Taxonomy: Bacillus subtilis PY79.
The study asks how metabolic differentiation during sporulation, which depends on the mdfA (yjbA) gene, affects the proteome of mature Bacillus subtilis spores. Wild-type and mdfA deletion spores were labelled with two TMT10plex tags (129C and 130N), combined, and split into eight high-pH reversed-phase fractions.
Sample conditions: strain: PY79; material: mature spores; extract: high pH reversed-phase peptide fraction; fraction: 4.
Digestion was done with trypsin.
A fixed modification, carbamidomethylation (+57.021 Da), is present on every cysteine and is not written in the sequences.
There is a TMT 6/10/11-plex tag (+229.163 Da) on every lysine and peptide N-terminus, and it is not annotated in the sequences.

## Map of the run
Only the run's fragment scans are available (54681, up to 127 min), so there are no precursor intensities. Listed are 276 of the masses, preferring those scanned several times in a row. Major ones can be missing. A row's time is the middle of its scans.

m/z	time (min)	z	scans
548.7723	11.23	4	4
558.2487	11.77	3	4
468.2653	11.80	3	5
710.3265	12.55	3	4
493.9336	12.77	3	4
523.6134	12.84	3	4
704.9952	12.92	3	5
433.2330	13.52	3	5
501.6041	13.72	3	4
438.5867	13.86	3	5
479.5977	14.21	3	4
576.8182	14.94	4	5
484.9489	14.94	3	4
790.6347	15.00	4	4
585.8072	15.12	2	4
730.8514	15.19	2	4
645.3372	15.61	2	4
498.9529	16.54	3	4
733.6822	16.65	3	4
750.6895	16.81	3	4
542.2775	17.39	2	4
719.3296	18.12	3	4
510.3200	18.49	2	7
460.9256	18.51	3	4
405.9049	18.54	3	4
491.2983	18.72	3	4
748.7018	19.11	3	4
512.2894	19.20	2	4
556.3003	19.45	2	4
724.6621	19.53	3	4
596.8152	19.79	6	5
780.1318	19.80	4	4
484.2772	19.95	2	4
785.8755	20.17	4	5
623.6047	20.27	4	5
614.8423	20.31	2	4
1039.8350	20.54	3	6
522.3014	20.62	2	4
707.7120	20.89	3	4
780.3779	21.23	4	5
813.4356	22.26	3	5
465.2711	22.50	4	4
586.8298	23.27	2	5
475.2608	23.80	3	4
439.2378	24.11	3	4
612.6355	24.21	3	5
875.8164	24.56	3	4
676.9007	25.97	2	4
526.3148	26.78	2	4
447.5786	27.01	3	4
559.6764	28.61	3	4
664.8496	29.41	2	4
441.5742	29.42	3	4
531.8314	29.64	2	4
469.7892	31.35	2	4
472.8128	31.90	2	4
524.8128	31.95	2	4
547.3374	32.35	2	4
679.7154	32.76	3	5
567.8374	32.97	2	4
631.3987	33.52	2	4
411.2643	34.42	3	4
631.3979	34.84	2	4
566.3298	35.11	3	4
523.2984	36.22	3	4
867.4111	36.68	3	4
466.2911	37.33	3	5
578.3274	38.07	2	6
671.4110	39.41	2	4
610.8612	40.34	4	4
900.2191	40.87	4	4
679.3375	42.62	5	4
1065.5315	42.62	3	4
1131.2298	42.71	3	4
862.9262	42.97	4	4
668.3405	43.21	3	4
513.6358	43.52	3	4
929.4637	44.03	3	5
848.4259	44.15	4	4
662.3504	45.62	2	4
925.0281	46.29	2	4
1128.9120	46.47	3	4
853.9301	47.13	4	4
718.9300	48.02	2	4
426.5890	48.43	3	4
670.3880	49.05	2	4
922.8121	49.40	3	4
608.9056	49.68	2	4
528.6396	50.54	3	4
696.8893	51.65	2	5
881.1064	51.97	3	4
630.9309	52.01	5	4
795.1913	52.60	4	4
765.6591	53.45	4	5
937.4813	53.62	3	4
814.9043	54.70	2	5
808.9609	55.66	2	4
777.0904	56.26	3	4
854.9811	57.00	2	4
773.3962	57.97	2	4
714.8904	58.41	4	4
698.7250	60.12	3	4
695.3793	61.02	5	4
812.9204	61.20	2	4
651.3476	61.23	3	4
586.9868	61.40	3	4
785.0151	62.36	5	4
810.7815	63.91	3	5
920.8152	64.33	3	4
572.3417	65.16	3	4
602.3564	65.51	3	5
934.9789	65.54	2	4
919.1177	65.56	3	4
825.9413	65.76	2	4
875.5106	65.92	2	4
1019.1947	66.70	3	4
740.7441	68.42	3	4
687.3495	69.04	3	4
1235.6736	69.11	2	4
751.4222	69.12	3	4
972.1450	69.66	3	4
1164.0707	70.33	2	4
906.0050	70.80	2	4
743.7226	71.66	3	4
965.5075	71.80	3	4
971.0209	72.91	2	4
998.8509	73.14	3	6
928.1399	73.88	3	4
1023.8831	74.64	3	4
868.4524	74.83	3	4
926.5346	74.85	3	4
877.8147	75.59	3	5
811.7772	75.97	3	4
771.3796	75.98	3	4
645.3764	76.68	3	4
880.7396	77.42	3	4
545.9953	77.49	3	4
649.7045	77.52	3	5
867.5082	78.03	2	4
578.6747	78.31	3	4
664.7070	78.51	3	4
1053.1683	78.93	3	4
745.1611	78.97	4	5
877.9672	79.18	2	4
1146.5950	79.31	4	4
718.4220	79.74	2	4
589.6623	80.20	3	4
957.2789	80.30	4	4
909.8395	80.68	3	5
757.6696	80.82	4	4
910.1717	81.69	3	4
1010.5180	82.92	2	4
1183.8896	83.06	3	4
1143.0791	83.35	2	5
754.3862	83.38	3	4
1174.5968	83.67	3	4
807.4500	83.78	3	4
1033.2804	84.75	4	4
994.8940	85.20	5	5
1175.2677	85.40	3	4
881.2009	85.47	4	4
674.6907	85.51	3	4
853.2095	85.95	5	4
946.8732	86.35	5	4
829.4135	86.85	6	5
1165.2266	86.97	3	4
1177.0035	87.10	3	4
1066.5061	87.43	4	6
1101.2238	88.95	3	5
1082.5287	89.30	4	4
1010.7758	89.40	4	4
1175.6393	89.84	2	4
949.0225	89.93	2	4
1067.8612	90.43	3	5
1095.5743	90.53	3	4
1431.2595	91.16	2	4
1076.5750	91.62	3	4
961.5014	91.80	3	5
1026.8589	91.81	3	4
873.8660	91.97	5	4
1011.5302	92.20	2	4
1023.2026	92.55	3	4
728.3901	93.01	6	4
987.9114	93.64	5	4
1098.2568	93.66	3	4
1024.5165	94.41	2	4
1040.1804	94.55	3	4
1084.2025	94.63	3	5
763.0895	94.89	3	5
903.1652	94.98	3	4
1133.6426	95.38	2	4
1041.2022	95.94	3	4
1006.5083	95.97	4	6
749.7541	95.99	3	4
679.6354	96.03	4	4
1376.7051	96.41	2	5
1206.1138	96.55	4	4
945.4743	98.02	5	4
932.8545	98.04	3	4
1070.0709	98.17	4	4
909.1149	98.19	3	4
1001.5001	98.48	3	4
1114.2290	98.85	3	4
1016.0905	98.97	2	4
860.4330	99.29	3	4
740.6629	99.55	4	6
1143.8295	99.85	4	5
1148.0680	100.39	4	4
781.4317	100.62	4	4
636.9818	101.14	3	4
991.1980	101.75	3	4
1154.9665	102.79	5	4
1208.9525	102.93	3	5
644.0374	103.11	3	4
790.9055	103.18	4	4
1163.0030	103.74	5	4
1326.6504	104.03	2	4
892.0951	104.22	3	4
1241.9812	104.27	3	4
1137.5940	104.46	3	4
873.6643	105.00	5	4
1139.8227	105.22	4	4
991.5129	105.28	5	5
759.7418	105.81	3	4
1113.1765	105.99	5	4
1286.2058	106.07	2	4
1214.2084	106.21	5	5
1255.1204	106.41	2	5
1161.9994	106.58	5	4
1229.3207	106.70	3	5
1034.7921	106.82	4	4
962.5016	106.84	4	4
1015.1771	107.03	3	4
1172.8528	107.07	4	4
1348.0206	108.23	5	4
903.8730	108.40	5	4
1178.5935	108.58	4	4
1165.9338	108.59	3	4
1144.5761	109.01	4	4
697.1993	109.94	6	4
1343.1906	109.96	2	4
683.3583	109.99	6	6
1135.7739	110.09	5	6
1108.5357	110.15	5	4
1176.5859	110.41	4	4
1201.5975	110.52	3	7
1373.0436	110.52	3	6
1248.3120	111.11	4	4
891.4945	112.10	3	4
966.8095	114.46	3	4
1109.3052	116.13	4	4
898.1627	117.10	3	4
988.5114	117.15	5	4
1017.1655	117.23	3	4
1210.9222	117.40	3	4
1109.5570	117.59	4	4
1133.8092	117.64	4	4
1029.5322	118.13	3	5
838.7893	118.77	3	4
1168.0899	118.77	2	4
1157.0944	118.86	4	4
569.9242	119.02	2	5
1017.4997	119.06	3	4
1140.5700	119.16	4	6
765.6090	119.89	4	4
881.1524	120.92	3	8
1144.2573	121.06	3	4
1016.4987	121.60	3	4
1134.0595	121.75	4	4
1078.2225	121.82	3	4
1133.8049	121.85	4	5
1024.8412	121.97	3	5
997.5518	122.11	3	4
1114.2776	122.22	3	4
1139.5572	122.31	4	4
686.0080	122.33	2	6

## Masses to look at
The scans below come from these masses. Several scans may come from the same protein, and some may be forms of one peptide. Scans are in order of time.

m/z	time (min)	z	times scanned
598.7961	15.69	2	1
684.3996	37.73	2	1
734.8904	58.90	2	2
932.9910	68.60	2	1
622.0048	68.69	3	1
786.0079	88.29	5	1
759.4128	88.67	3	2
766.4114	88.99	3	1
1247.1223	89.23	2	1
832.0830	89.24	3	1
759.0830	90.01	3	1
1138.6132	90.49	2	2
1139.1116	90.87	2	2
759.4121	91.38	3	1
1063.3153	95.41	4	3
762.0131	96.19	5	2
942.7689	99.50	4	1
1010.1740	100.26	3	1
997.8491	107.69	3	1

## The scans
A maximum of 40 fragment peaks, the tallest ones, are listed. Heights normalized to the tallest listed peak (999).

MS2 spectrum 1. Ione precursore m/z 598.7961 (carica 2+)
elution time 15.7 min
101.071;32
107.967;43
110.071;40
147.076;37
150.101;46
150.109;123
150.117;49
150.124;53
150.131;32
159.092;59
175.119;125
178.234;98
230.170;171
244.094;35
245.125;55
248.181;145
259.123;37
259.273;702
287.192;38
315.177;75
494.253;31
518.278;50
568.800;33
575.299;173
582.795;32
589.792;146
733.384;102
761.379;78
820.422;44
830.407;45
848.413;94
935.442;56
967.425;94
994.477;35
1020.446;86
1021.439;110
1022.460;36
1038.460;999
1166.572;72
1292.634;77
Peak identities: no assignments
Leading candidate: no confident match

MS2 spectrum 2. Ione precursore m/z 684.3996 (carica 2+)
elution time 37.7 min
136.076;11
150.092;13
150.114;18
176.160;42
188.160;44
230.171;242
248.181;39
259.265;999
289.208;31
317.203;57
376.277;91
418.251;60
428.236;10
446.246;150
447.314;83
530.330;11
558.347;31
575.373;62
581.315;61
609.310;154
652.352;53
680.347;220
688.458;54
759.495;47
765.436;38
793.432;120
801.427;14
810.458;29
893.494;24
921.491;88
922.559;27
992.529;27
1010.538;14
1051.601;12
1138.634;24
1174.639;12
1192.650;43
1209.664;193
Peak identities: 136.076 (immonium Y), 230.171 (cleaved tag), 289.208 (a1), 317.203 (b1), 376.277 (y1), 418.251 (a2), 428.236 (b2-18), 446.246 (b2), 447.314 (y2), 558.347 (y3-17), 575.373 (y3), 581.315 (a3), 609.310 (b3), 652.352 (a4), 680.347 (b4), 688.458 (y4), 759.495 (y5), 765.436 (a5), 793.432 (b5), 893.494 (a6), 921.491 (b6), 922.559 (y6), 992.529 (b7), 1051.601 (y7)
Leading candidate: SEYALQAK
Confidence: secure, 99%
From: Bifunctional protein GlmU (glmU, A0A6M4JBW5)

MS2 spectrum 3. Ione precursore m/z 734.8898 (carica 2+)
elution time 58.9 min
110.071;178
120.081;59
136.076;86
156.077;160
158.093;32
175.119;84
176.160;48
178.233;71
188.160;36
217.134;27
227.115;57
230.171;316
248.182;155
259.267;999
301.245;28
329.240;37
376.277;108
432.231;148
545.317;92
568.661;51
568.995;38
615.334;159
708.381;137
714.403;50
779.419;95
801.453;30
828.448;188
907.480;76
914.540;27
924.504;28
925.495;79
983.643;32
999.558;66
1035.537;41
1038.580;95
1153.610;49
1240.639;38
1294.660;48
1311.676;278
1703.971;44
Peak identities: 110.071 (immonium H), 120.081 (immonium F), 156.077 (y1), 227.115 (y2), 230.171 (cleaved tag), 301.245 (a1), 329.240 (b1), 615.334 (b4), 714.403 (b5), 828.448 (b6), 924.504 (b7-17)
Leading candidate: VGNDVNIGPFAH
Confidence: secure, 99%
From: Bifunctional protein GlmU (glmU, A0A6M4JBW5)

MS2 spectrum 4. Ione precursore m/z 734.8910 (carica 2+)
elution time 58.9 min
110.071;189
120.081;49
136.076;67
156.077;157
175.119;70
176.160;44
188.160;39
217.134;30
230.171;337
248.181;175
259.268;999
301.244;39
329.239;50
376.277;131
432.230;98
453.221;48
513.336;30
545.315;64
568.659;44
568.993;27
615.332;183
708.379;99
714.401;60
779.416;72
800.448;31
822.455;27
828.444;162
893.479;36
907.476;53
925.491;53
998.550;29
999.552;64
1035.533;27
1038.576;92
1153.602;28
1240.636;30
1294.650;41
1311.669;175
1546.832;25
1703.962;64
The same precursor as scan 3 and at about the same time. Shared peaks include scan 3's b1, b4, b5, b6 and y1.
Peak identities: 110.071 (immonium H), 120.081 (immonium F), 156.077 (y1), 230.171 (cleaved tag), 301.244 (a1), 329.239 (b1), 615.332 (b4), 714.401 (b5), 800.448 (a6), 828.444 (b6), 998.550 (b8)
Leading candidate: VGNDVNIGPFAH
Confidence: secure, 99%
From: Bifunctional protein GlmU (glmU, A0A6M4JBW5)

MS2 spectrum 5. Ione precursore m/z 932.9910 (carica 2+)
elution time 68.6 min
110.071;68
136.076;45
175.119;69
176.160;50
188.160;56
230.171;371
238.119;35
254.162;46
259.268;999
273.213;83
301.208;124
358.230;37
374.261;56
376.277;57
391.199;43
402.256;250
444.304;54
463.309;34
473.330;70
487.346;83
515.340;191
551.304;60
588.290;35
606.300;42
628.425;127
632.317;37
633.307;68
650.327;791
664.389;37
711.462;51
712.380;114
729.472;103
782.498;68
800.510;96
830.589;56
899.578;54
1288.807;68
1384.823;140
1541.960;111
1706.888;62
Peak identities: 136.076 (immonium Y), 175.119 (y1), 230.171 (cleaved tag), 273.213 (a1), 301.208 (b1), 374.261 (a2), 402.256 (b2), 487.346 (a3), 515.340 (b3), 628.425 (b4), 632.317 (y6-18), 633.307 (y6-17), 650.327 (y6), 711.462 (b5-18), 729.472 (b5), 782.498 (b6-18), 800.510 (b6), 899.578 (b7)
Leading candidate: ATILTAVAEDPTGYGR selected as M+1
Confidence: outside chance, 35%
From: Bifunctional protein GlmU (glmU, A0A6M4JBW5), if the peptide is right

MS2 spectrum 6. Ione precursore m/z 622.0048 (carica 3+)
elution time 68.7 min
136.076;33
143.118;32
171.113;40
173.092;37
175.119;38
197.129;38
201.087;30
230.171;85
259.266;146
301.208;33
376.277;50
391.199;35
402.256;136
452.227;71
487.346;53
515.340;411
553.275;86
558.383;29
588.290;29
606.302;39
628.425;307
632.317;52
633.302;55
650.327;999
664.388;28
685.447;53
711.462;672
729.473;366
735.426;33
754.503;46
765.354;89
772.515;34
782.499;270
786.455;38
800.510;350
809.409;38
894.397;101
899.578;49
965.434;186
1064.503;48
Peak identities: 136.076 (immonium Y), 143.118 (int(AV-28)), 171.113 (int(AV)), 173.092 (int(TA)), 175.119 (y1), 201.087 (int(AE)), 230.171 (cleaved tag), 301.208 (b1), 402.256 (b2), 452.227 (y4), 487.346 (a3), 515.340 (b3), 553.275 (y5), 628.425 (b4), 632.317 (y6-18), 633.302 (y6-17), 650.327 (y6), 711.462 (b5-18), 729.473 (b5), 765.354 (y7), 772.515 (a6), 782.499 (b6-18), 800.510 (b6), 894.397 (y8), 899.578 (b7), 965.434 (y9), 1064.503 (y10)
Leading candidate: ATILTAVAEDPTGYGR
Confidence: secure, 99%
From: Bifunctional protein GlmU (glmU, A0A6M4JBW5)

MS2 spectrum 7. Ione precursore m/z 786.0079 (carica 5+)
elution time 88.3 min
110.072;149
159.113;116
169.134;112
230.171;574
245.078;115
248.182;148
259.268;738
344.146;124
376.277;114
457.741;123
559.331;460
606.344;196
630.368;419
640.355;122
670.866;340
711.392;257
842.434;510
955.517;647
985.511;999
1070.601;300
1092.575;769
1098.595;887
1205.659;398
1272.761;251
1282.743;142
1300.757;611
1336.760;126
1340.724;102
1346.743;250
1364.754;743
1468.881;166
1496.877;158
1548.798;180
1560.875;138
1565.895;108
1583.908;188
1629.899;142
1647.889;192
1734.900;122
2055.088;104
Peak identities: 110.072 (immonium H), 230.171 (cleaved tag), 245.078 (int(ED)), 344.146 (int(VDE)), 559.331 (b3), 630.368 (b4), 640.355 (y5), 711.392 (y6), 842.434 (y7), 955.517 (y8), 1092.575 (y9), 1205.659 (y10), 1300.757 (b8-64), 1336.760 (a8), 1346.743 (b8-18), 1364.754 (b8), 1496.877 (b10-64), 1548.798 (y13), 1560.875 (b10), 1583.908 (b11-64), 1629.899 (b11-18), 1734.900 (y15)
Leading candidate: ITDAM[Oxidation]TEKPVSVEEDASVDEVLHLMASHQLR selected as M+1
Confidence: probable, 90%
From: Uncharacterized protein YlbB (ylbB, O34682)

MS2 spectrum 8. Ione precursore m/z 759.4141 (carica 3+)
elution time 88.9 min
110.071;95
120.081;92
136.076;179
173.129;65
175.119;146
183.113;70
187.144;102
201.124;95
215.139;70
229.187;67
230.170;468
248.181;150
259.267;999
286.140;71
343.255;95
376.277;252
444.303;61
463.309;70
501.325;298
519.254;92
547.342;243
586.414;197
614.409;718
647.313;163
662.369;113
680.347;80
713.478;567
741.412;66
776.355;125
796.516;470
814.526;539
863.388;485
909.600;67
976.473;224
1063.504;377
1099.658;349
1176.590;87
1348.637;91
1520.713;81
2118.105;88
Peak identities: 173.129 (int(VT-28)), 175.119 (y1), 183.113 (int(VT-18)), 187.144 (int(TL-28)), 201.124 (int(VT)), 215.139 (int(TL)), 230.170 (cleaved tag), 286.140 (int(LGD)), 343.255 (b1), 444.303 (b2), 501.325 (b3), 519.254 (y4), 586.414 (a4), 614.409 (b4), 647.313 (y5), 713.478 (b5), 776.355 (y6), 796.516 (b6-18), 814.526 (b6), 863.388 (y7), 909.600 (b7-18), 976.473 (y8), 1063.504 (y9), 1099.658 (b9), 1176.590 (y10), 1348.637 (y12)
Leading candidate: LTGIVTLGDLSLSEQTNER selected as M+1
Confidence: secure, 99%
From: Uncharacterized protein YlbB (ylbB, O34682)

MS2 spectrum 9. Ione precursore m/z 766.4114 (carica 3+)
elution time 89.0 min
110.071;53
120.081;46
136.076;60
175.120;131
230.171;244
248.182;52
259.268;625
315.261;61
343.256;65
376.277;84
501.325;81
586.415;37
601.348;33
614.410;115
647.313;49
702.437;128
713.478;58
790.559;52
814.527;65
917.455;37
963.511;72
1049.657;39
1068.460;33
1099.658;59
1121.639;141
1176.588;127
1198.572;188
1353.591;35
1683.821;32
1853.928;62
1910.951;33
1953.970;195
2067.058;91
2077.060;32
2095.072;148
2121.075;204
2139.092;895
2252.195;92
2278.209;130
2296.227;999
Peak identities: 175.120 (y1), 230.171 (cleaved tag), 315.261 (a1), 343.256 (b1), 501.325 (b3), 586.415 (a4), 614.410 (b4), 647.313 (y5), 713.478 (b5), 814.527 (b6), 1121.639 (b9), 1176.588 (y10), 1353.591 (y12-17), 1683.821 (y15), 1853.928 (y17)
Leading candidate: LTGIVTLGDLSLSEQTNER + a sodium ion in place of a proton (+21.982 Da) (site open)
Confidence: probable, 90%
From: Uncharacterized protein YlbB (ylbB, O34682)

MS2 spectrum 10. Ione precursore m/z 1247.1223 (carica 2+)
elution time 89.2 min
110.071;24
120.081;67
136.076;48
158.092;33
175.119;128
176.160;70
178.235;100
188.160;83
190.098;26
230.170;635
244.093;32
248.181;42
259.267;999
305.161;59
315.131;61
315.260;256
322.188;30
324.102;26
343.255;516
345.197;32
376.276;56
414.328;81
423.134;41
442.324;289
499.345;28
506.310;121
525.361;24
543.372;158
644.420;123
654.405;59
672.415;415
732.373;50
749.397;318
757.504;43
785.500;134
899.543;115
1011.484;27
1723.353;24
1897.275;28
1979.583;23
Peak identities: 120.081 (immonium F), 136.076 (immonium Y), 158.092 (y1-17), 175.119 (y1), 230.170 (cleaved tag), 244.093 (int(NE)), 305.161 (y2-17), 315.131 (int(NEA)), 315.260 (a1), 322.188 (y2), 324.102 (int(YC)), 343.255 (b1), 414.328 (a2), 423.134 (int(CFD)), 442.324 (b2), 506.310 (y4), 525.361 (b3-18), 543.372 (b3), 644.420 (a4), 654.405 (b4-18), 672.415 (b4), 732.373 (y6-17), 749.397 (y6), 757.504 (a5), 785.500 (b5), 899.543 (b6), 1011.484 (y8)
Leading candidate: LVTEINTGTYCFDNEALFR selected as M+1
Confidence: secure, 99%
From: Bifunctional protein GlmU (glmU, A0A6M4JBW5)

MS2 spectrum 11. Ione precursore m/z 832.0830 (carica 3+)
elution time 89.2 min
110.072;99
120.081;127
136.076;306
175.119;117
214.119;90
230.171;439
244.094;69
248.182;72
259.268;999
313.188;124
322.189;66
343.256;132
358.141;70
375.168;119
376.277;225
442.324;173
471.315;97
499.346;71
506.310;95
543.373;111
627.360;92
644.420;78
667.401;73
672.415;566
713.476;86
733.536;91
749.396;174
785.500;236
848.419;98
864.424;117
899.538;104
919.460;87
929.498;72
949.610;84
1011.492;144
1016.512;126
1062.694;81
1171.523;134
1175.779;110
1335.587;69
Peak identities: 120.081 (immonium F), 136.076 (immonium Y), 175.119 (y1), 230.171 (cleaved tag), 244.094 (int(NE)), 322.189 (y2), 343.256 (b1), 442.324 (b2), 506.310 (y4), 543.373 (b3), 644.420 (a4), 672.415 (b4), 749.396 (y6), 785.500 (b5), 864.424 (y7), 899.538 (b6), 1011.492 (y8), 1171.523 (y9)
Leading candidate: LVTEINTGTYCFDNEALFR selected as M+2
Confidence: secure, 99%
From: Bifunctional protein GlmU (glmU, A0A6M4JBW5)

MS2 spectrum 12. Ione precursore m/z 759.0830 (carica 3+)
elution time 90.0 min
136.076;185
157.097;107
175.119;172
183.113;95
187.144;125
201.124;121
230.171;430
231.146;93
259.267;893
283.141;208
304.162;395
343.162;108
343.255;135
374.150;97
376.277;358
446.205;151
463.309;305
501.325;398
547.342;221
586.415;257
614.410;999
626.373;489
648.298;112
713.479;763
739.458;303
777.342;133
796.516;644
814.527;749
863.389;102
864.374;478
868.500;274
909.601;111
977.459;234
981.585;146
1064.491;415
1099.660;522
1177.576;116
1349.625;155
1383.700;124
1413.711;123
Relative to scan 9, this peptide measures about 21.99 Da lighter. Shared peaks include scan 9's b1, b3, b4, b5, b6 and y1. Shifted by that mass: that scan's b9 to 1099.660.
Peak identities: 175.119 (y1), 183.113 (int(VT-18)), 201.124 (int(VT)), 230.171 (cleaved tag), 304.162 (y2), 343.255 (b1), 501.325 (b3), 586.415 (a4), 614.410 (b4), 713.479 (b5), 796.516 (b6-18), 814.527 (b6), 863.389 (y7), 909.601 (b7-18), 1099.660 (b9)
Leading candidate: LTGIVTLGDLSLSEQTNER
Confidence: secure, 99%
From: Uncharacterized protein YlbB (ylbB, O34682)

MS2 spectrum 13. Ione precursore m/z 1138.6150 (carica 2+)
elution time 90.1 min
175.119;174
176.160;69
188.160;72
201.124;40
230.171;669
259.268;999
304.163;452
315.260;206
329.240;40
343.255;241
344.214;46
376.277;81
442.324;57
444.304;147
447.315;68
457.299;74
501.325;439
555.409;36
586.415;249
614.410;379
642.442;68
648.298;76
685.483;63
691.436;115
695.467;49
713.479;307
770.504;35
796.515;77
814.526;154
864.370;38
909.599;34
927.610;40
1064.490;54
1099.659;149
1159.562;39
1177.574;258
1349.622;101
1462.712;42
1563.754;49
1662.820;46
Relative to scan 12, this peptide measures about 0.99 Da heavier. Recurring here: that scan's b1, b3, b4, b5, b6, b9, y1 and y2. Moved by the same mass: that scan's y7 to 864.370.
Peak identities: 175.119 (y1), 201.124 (int(VT)), 230.171 (cleaved tag), 304.163 (y2), 315.260 (a1), 343.255 (b1), 444.304 (b2), 501.325 (b3), 586.415 (a4), 614.410 (b4), 648.298 (y5), 685.483 (a5), 695.467 (b5-18), 713.479 (b5), 796.515 (b6-18), 814.526 (b6), 864.370 (y7), 909.599 (b7-18), 927.610 (b7), 1064.490 (y9), 1099.659 (b9), 1159.562 (y10-18), 1177.574 (y10), 1349.622 (y12), 1462.712 (y13), 1563.754 (y14), 1662.820 (y15)
Leading candidate: LTGIVTLGDLSLSEQTN[Deamidated]ER
Confidence: secure, 98%
From: Uncharacterized protein YlbB (ylbB, O34682)

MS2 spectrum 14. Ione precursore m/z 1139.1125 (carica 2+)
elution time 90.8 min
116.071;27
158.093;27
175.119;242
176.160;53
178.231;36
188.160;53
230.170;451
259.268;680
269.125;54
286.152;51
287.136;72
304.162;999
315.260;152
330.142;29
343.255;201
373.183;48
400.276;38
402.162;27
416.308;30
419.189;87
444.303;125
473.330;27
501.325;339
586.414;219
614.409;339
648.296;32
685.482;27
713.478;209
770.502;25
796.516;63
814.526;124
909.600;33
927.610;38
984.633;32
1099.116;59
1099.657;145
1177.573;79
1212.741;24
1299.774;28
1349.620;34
Peak identities: 158.093 (y1-17), 175.119 (y1), 230.170 (cleaved tag), 286.152 (y2-18), 287.136 (y2-17), 304.162 (y2), 315.260 (a1), 343.255 (b1), 402.162 (y3-17), 416.308 (a2), 419.189 (y3), 444.303 (b2), 473.330 (a3), 501.325 (b3), 586.414 (a4), 614.409 (b4), 648.296 (y5), 685.482 (a5), 713.478 (b5), 796.516 (b6-18), 814.526 (b6), 909.600 (b7-18), 927.610 (b7), 984.633 (b8), 1099.657 (b9), 1177.573 (y10), 1212.741 (b10), 1299.774 (b11), 1349.620 (y12)
Leading candidate: LTGIVTLGDLSLSEQTN[Deamidated]ER selected as M+1
Confidence: probable, 90%
From: Uncharacterized protein YlbB (ylbB, O34682)

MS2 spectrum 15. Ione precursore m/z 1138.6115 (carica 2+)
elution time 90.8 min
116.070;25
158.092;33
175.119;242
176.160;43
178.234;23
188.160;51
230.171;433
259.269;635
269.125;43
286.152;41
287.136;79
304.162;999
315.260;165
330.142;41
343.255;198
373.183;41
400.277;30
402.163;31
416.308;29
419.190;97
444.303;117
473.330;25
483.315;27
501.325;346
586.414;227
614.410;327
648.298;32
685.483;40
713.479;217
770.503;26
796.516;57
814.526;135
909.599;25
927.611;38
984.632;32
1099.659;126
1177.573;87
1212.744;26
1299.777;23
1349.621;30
Same precursor as scan 13. Recurring here: that scan's b6, b7, b9, y1, y2, y5, y10 and y12.
Peak identities: 158.092 (y1-17), 175.119 (y1), 230.171 (cleaved tag), 286.152 (y2-18), 287.136 (y2-17), 304.162 (y2), 315.260 (a1), 343.255 (b1), 402.163 (y3-17), 416.308 (a2), 419.190 (y3), 444.303 (b2), 473.330 (a3), 483.315 (b3-18), 501.325 (b3), 586.414 (a4), 614.410 (b4), 648.298 (y5), 685.483 (a5), 713.479 (b5), 796.516 (b6-18), 814.526 (b6), 909.599 (b7-18), 927.611 (b7), 984.632 (b8), 1099.659 (b9), 1177.573 (y10), 1212.744 (b10), 1299.777 (b11), 1349.621 (y12)
Leading candidate: LTGIVTLGDLSLSEQTN[Deamidated]ER
Confidence: secure, 99%
From: Uncharacterized protein YlbB (ylbB, O34682)

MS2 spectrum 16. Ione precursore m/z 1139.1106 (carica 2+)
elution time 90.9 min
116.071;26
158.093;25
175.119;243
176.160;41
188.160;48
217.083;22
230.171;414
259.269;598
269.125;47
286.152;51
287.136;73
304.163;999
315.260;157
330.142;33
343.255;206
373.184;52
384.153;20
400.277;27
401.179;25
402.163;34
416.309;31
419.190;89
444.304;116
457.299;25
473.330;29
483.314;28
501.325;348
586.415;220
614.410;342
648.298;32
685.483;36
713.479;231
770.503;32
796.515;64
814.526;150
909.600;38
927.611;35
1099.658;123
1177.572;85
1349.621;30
Peak identities: 158.093 (y1-17), 175.119 (y1), 217.083 (int(SE)), 230.171 (cleaved tag), 286.152 (y2-18), 287.136 (y2-17), 304.163 (y2), 315.260 (a1), 343.255 (b1), 401.179 (y3-18), 402.163 (y3-17), 416.309 (a2), 419.190 (y3), 444.304 (b2), 473.330 (a3), 483.314 (b3-18), 501.325 (b3), 586.415 (a4), 614.410 (b4), 648.298 (y5), 685.483 (a5), 713.479 (b5), 796.515 (b6-18), 814.526 (b6), 909.600 (b7-18), 927.611 (b7), 1099.658 (b9), 1177.572 (y10), 1349.621 (y12)
Leading candidate: LTGIVTLGDLSLSEQTN[Deamidated]ER selected as M+1
Confidence: probable, 90%
From: Uncharacterized protein YlbB (ylbB, O34682)

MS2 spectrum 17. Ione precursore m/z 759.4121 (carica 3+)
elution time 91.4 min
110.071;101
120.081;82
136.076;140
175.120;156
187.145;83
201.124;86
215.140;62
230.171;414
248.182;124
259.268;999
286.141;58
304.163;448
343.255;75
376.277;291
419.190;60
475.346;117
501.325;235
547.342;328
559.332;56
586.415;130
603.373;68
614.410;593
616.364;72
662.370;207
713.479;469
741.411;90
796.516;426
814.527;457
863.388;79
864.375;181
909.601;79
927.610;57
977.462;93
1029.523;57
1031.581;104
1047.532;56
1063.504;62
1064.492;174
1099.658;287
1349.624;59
The same neutral mass as scan 13, in a different charge state. Shared peaks include that scan's b6, b7, b9, y1, y2, y7, y9 and y12.
Peak identities: 175.120 (y1), 187.145 (int(TL-28)), 201.124 (int(VT)), 215.140 (int(TL)), 230.171 (cleaved tag), 286.141 (int(LGD)), 304.163 (y2), 343.255 (b1), 419.190 (y3), 501.325 (b3), 586.415 (a4), 614.410 (b4), 713.479 (b5), 796.516 (b6-18), 814.527 (b6), 864.375 (y7), 909.601 (b7-18), 927.610 (b7), 977.462 (y8), 1064.492 (y9), 1099.658 (b9), 1349.624 (y12)
Leading candidate: LTGIVTLGDLSLSEQTN[Deamidated]ER
Confidence: secure, 99%
From: Uncharacterized protein YlbB (ylbB, O34682)

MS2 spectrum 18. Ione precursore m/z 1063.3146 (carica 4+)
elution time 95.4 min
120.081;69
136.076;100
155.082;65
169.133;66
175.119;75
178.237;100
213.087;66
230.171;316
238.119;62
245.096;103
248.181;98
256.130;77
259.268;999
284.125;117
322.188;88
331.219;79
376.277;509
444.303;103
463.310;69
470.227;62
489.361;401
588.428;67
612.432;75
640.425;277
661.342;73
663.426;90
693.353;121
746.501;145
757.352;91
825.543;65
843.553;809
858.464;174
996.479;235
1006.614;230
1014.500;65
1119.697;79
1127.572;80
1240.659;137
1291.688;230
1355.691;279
Peak identities: 136.076 (immonium Y), 230.171 (cleaved tag), 238.119 (int(PGT-18)), 256.130 (int(PGT)), 284.125 (int(PDA)), 376.277 (y1), 489.361 (y2), 588.428 (y3), 746.501 (y5), 825.543 (y6-18), 843.553 (y6), 996.479 (b7-17), 1006.614 (y7), 1119.697 (y8)
Leading candidate: HM[Oxidation]QNGVTLIDPM[Oxidation]NTYISPDAVIGSDTVIYPGTVIK
Confidence: uncertain, 60%
From: Bifunctional protein GlmU (glmU, A0A6M4JBW5), if the peptide is right

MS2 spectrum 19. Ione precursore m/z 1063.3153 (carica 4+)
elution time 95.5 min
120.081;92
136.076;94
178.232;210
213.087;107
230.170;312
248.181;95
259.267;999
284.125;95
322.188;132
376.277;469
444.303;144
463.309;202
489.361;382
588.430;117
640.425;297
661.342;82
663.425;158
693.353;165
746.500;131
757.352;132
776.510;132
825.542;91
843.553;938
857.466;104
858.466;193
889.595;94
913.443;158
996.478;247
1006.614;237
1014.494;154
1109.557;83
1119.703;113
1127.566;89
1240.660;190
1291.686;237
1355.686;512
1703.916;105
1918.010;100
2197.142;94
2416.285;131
Peak identities: 136.076 (immonium Y), 230.170 (cleaved tag), 284.125 (int(PDA)), 376.277 (y1), 489.361 (y2), 588.430 (y3), 746.500 (y5), 825.542 (y6-18), 843.553 (y6), 996.478 (b7-17), 1006.614 (y7), 1109.557 (b8-17), 1119.703 (y8)
Leading candidate: HM[Oxidation]QNGVTLIDPM[Oxidation]NTYISPDAVIGSDTVIYPGTVIK
Confidence: uncertain, 60%
From: Bifunctional protein GlmU (glmU, A0A6M4JBW5), if the peptide is right

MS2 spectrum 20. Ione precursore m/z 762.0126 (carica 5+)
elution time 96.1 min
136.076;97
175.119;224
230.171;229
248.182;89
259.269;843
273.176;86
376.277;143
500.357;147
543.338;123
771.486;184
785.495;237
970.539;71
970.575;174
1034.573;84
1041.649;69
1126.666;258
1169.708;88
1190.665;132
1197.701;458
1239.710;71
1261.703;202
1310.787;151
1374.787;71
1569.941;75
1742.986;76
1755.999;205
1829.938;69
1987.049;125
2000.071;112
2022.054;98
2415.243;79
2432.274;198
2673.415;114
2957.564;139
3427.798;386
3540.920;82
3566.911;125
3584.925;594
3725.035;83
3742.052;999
Peak identities: 175.119 (y1), 230.171 (cleaved tag), 500.357 (y4), 771.486 (y6), 785.495 (b3-64), 970.539 (y8-17), 970.575 (b5-64), 1034.573 (b5), 1126.666 (b7-64), 1190.665 (b7), 1197.701 (b8-64), 1239.710 (y11-17), 1261.703 (b8), 1310.787 (b9-64), 1374.787 (b9), 1569.941 (y14), 1742.986 (b13-64), 1755.999 (y16), 1987.049 (b15-64), 2000.071 (y18), 2415.243 (y22-17), 2432.274 (y22), 2673.415 (y25), 2957.564 (y28)
Leading candidate: M[Oxidation]KDANVGAIPVVDEDGETLVGIVTDRDLVLR plus a sodium ion in place of a proton (+21.982 Da), site not determined
Confidence: uncertain, 40%
From: Uncharacterized protein YlbB (ylbB, O34682), if the peptide is right

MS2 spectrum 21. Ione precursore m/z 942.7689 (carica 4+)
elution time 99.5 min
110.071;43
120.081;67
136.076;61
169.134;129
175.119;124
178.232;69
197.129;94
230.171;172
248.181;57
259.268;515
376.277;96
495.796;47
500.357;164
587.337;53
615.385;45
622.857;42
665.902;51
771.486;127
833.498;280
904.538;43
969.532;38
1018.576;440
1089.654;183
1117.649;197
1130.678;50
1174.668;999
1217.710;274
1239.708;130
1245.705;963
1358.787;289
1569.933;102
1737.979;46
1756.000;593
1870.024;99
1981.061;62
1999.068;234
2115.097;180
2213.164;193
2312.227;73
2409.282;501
Peak identities: 169.134 (int(PV-28)), 175.119 (y1), 197.129 (int(PV)), 230.171 (cleaved tag), 500.357 (y4), 615.385 (y5), 771.486 (y6), 833.498 (b3), 904.538 (b4), 1018.576 (b5), 1089.654 (a6), 1117.649 (b6), 1174.668 (b7), 1217.710 (a8), 1239.708 (y11-17), 1245.705 (b8), 1358.787 (b9), 1569.933 (y14), 1737.979 (y16-18), 1756.000 (y16), 2115.097 (y19)
Leading candidate: MKDANVGAIPVVDEDGETLVGIVTDRDLVLR
Confidence: probable, 90%
From: Uncharacterized protein YlbB (ylbB, O34682)

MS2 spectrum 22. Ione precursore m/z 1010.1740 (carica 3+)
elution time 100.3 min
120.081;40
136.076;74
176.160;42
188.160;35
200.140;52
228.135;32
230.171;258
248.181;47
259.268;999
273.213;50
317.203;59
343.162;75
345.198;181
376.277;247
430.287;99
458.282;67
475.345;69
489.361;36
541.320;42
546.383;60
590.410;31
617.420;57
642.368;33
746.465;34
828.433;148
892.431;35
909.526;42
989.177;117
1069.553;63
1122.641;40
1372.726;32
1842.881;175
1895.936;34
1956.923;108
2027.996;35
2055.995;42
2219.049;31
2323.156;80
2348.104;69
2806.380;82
Peak identities: 136.076 (immonium Y), 230.171 (cleaved tag), 317.203 (a1), 345.198 (b1), 376.277 (y1), 430.287 (a2), 458.282 (b2), 475.345 (y2), 541.320 (b3-64), 546.383 (y3), 617.420 (y4), 642.368 (b4-64), 746.465 (y5), 828.433 (b6-64), 892.431 (b6), 909.526 (y6), 1122.641 (y8), 1372.726 (y10), 1842.881 (b14-64), 1895.936 (y14), 1956.923 (b15-64), 2055.995 (b16-64), 2219.049 (b17-64), 2323.156 (y18), 2348.104 (b18-64)
Leading candidate: DLM[Oxidation]TADLQYCTVLDNVYEAAVK with a sodium ion in place of a proton (+21.982 Da); the site is not settled
Confidence: probable, 90%
From: Uncharacterized protein YlbB (ylbB, O34682)

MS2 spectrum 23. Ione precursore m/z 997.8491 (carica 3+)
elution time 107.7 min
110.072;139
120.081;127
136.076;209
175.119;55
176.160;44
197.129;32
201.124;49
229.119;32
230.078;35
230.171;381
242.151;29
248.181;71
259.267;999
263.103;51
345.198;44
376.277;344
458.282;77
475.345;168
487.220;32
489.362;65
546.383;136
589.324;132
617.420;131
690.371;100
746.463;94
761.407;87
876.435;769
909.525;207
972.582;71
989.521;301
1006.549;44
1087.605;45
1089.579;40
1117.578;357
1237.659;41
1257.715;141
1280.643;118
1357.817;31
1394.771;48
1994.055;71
Peak identities: 136.076 (immonium Y), 201.124 (int(TV)), 229.119 (int(DL)), 230.078 (int(DN)), 230.171 (cleaved tag), 242.151 (int(LQ)), 345.198 (b1), 376.277 (y1), 458.282 (b2), 475.345 (y2), 546.383 (y3), 589.324 (b3), 617.420 (y4), 690.371 (b4), 746.463 (y5), 761.407 (b5), 876.435 (b6), 909.525 (y6), 989.521 (b7), 1089.579 (a8), 1117.578 (b8), 1237.659 (y9), 1280.643 (b9)
Leading candidate: DLMTADLQYCTVLDNVYEAAVK selected as M+1
Confidence: secure, 99%
From: Uncharacterized protein YlbB (ylbB, O34682)

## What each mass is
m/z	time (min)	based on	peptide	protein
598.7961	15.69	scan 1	not assigned	-
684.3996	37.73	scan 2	SEYALQAK	glmU
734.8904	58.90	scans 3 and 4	VGNDVNIGPFAH	glmU
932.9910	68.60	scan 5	ATILTAVAEDPTGYGR selected as M+1 (only a guess)	glmU, if the peptide is right
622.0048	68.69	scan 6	ATILTAVAEDPTGYGR	glmU
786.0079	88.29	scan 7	ITDAM[Oxidation]TEKPVSVEEDASVDEVLHLMASHQLR selected as M+1	ylbB
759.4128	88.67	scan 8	LTGIVTLGDLSLSEQTNER selected as M+1	ylbB
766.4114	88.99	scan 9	LTGIVTLGDLSLSEQTNER, carrying a sodium ion in place of a proton (+21.982 Da) at an undetermined site	ylbB
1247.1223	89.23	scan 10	LVTEINTGTYCFDNEALFR selected as M+1	glmU
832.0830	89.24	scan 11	LVTEINTGTYCFDNEALFR selected as M+2	glmU
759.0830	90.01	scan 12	LTGIVTLGDLSLSEQTNER	ylbB
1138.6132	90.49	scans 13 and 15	LTGIVTLGDLSLSEQTN[Deamidated]ER	ylbB
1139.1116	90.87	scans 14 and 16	LTGIVTLGDLSLSEQTN[Deamidated]ER selected as M+1	ylbB
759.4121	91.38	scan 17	LTGIVTLGDLSLSEQTN[Deamidated]ER	ylbB
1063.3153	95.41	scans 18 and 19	HM[Oxidation]QNGVTLIDPM[Oxidation]NTYISPDAVIGSDTVIYPGTVIK (uncertain)	glmU, if the peptide is right
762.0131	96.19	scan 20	M[Oxidation]KDANVGAIPVVDEDGETLVGIVTDRDLVLR, carrying a sodium ion in place of a proton (+21.982 Da) at an undetermined site (only a guess)	ylbB, if the peptide is right
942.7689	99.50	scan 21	MKDANVGAIPVVDEDGETLVGIVTDRDLVLR	ylbB
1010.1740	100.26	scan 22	DLM[Oxidation]TADLQYCTVLDNVYEAAVK + a sodium ion in place of a proton (+21.982 Da) (site open)	ylbB
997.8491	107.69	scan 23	DLMTADLQYCTVLDNVYEAAVK selected as M+1	ylbB

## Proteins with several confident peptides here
- Scans 2, 3, 4, 6, 10 and 11: 4 peptides of Bifunctional protein GlmU (glmU, A0A6M4JBW5). These scans cover residues 68-75, 126-141, 165-183 and 320-331 of its 456 residues. Scans 5, 18 and 19 may belong here too.
- Scans 7, 8, 9, 12, 13, 14, 15, 16, 17, 21, 22 and 23: 4 peptides of Uncharacterized protein YlbB (ylbB, O34682). These scans cover residues 6-58, 70-100 and 110-128 of its 148 residues. Scan 20 may belong here too.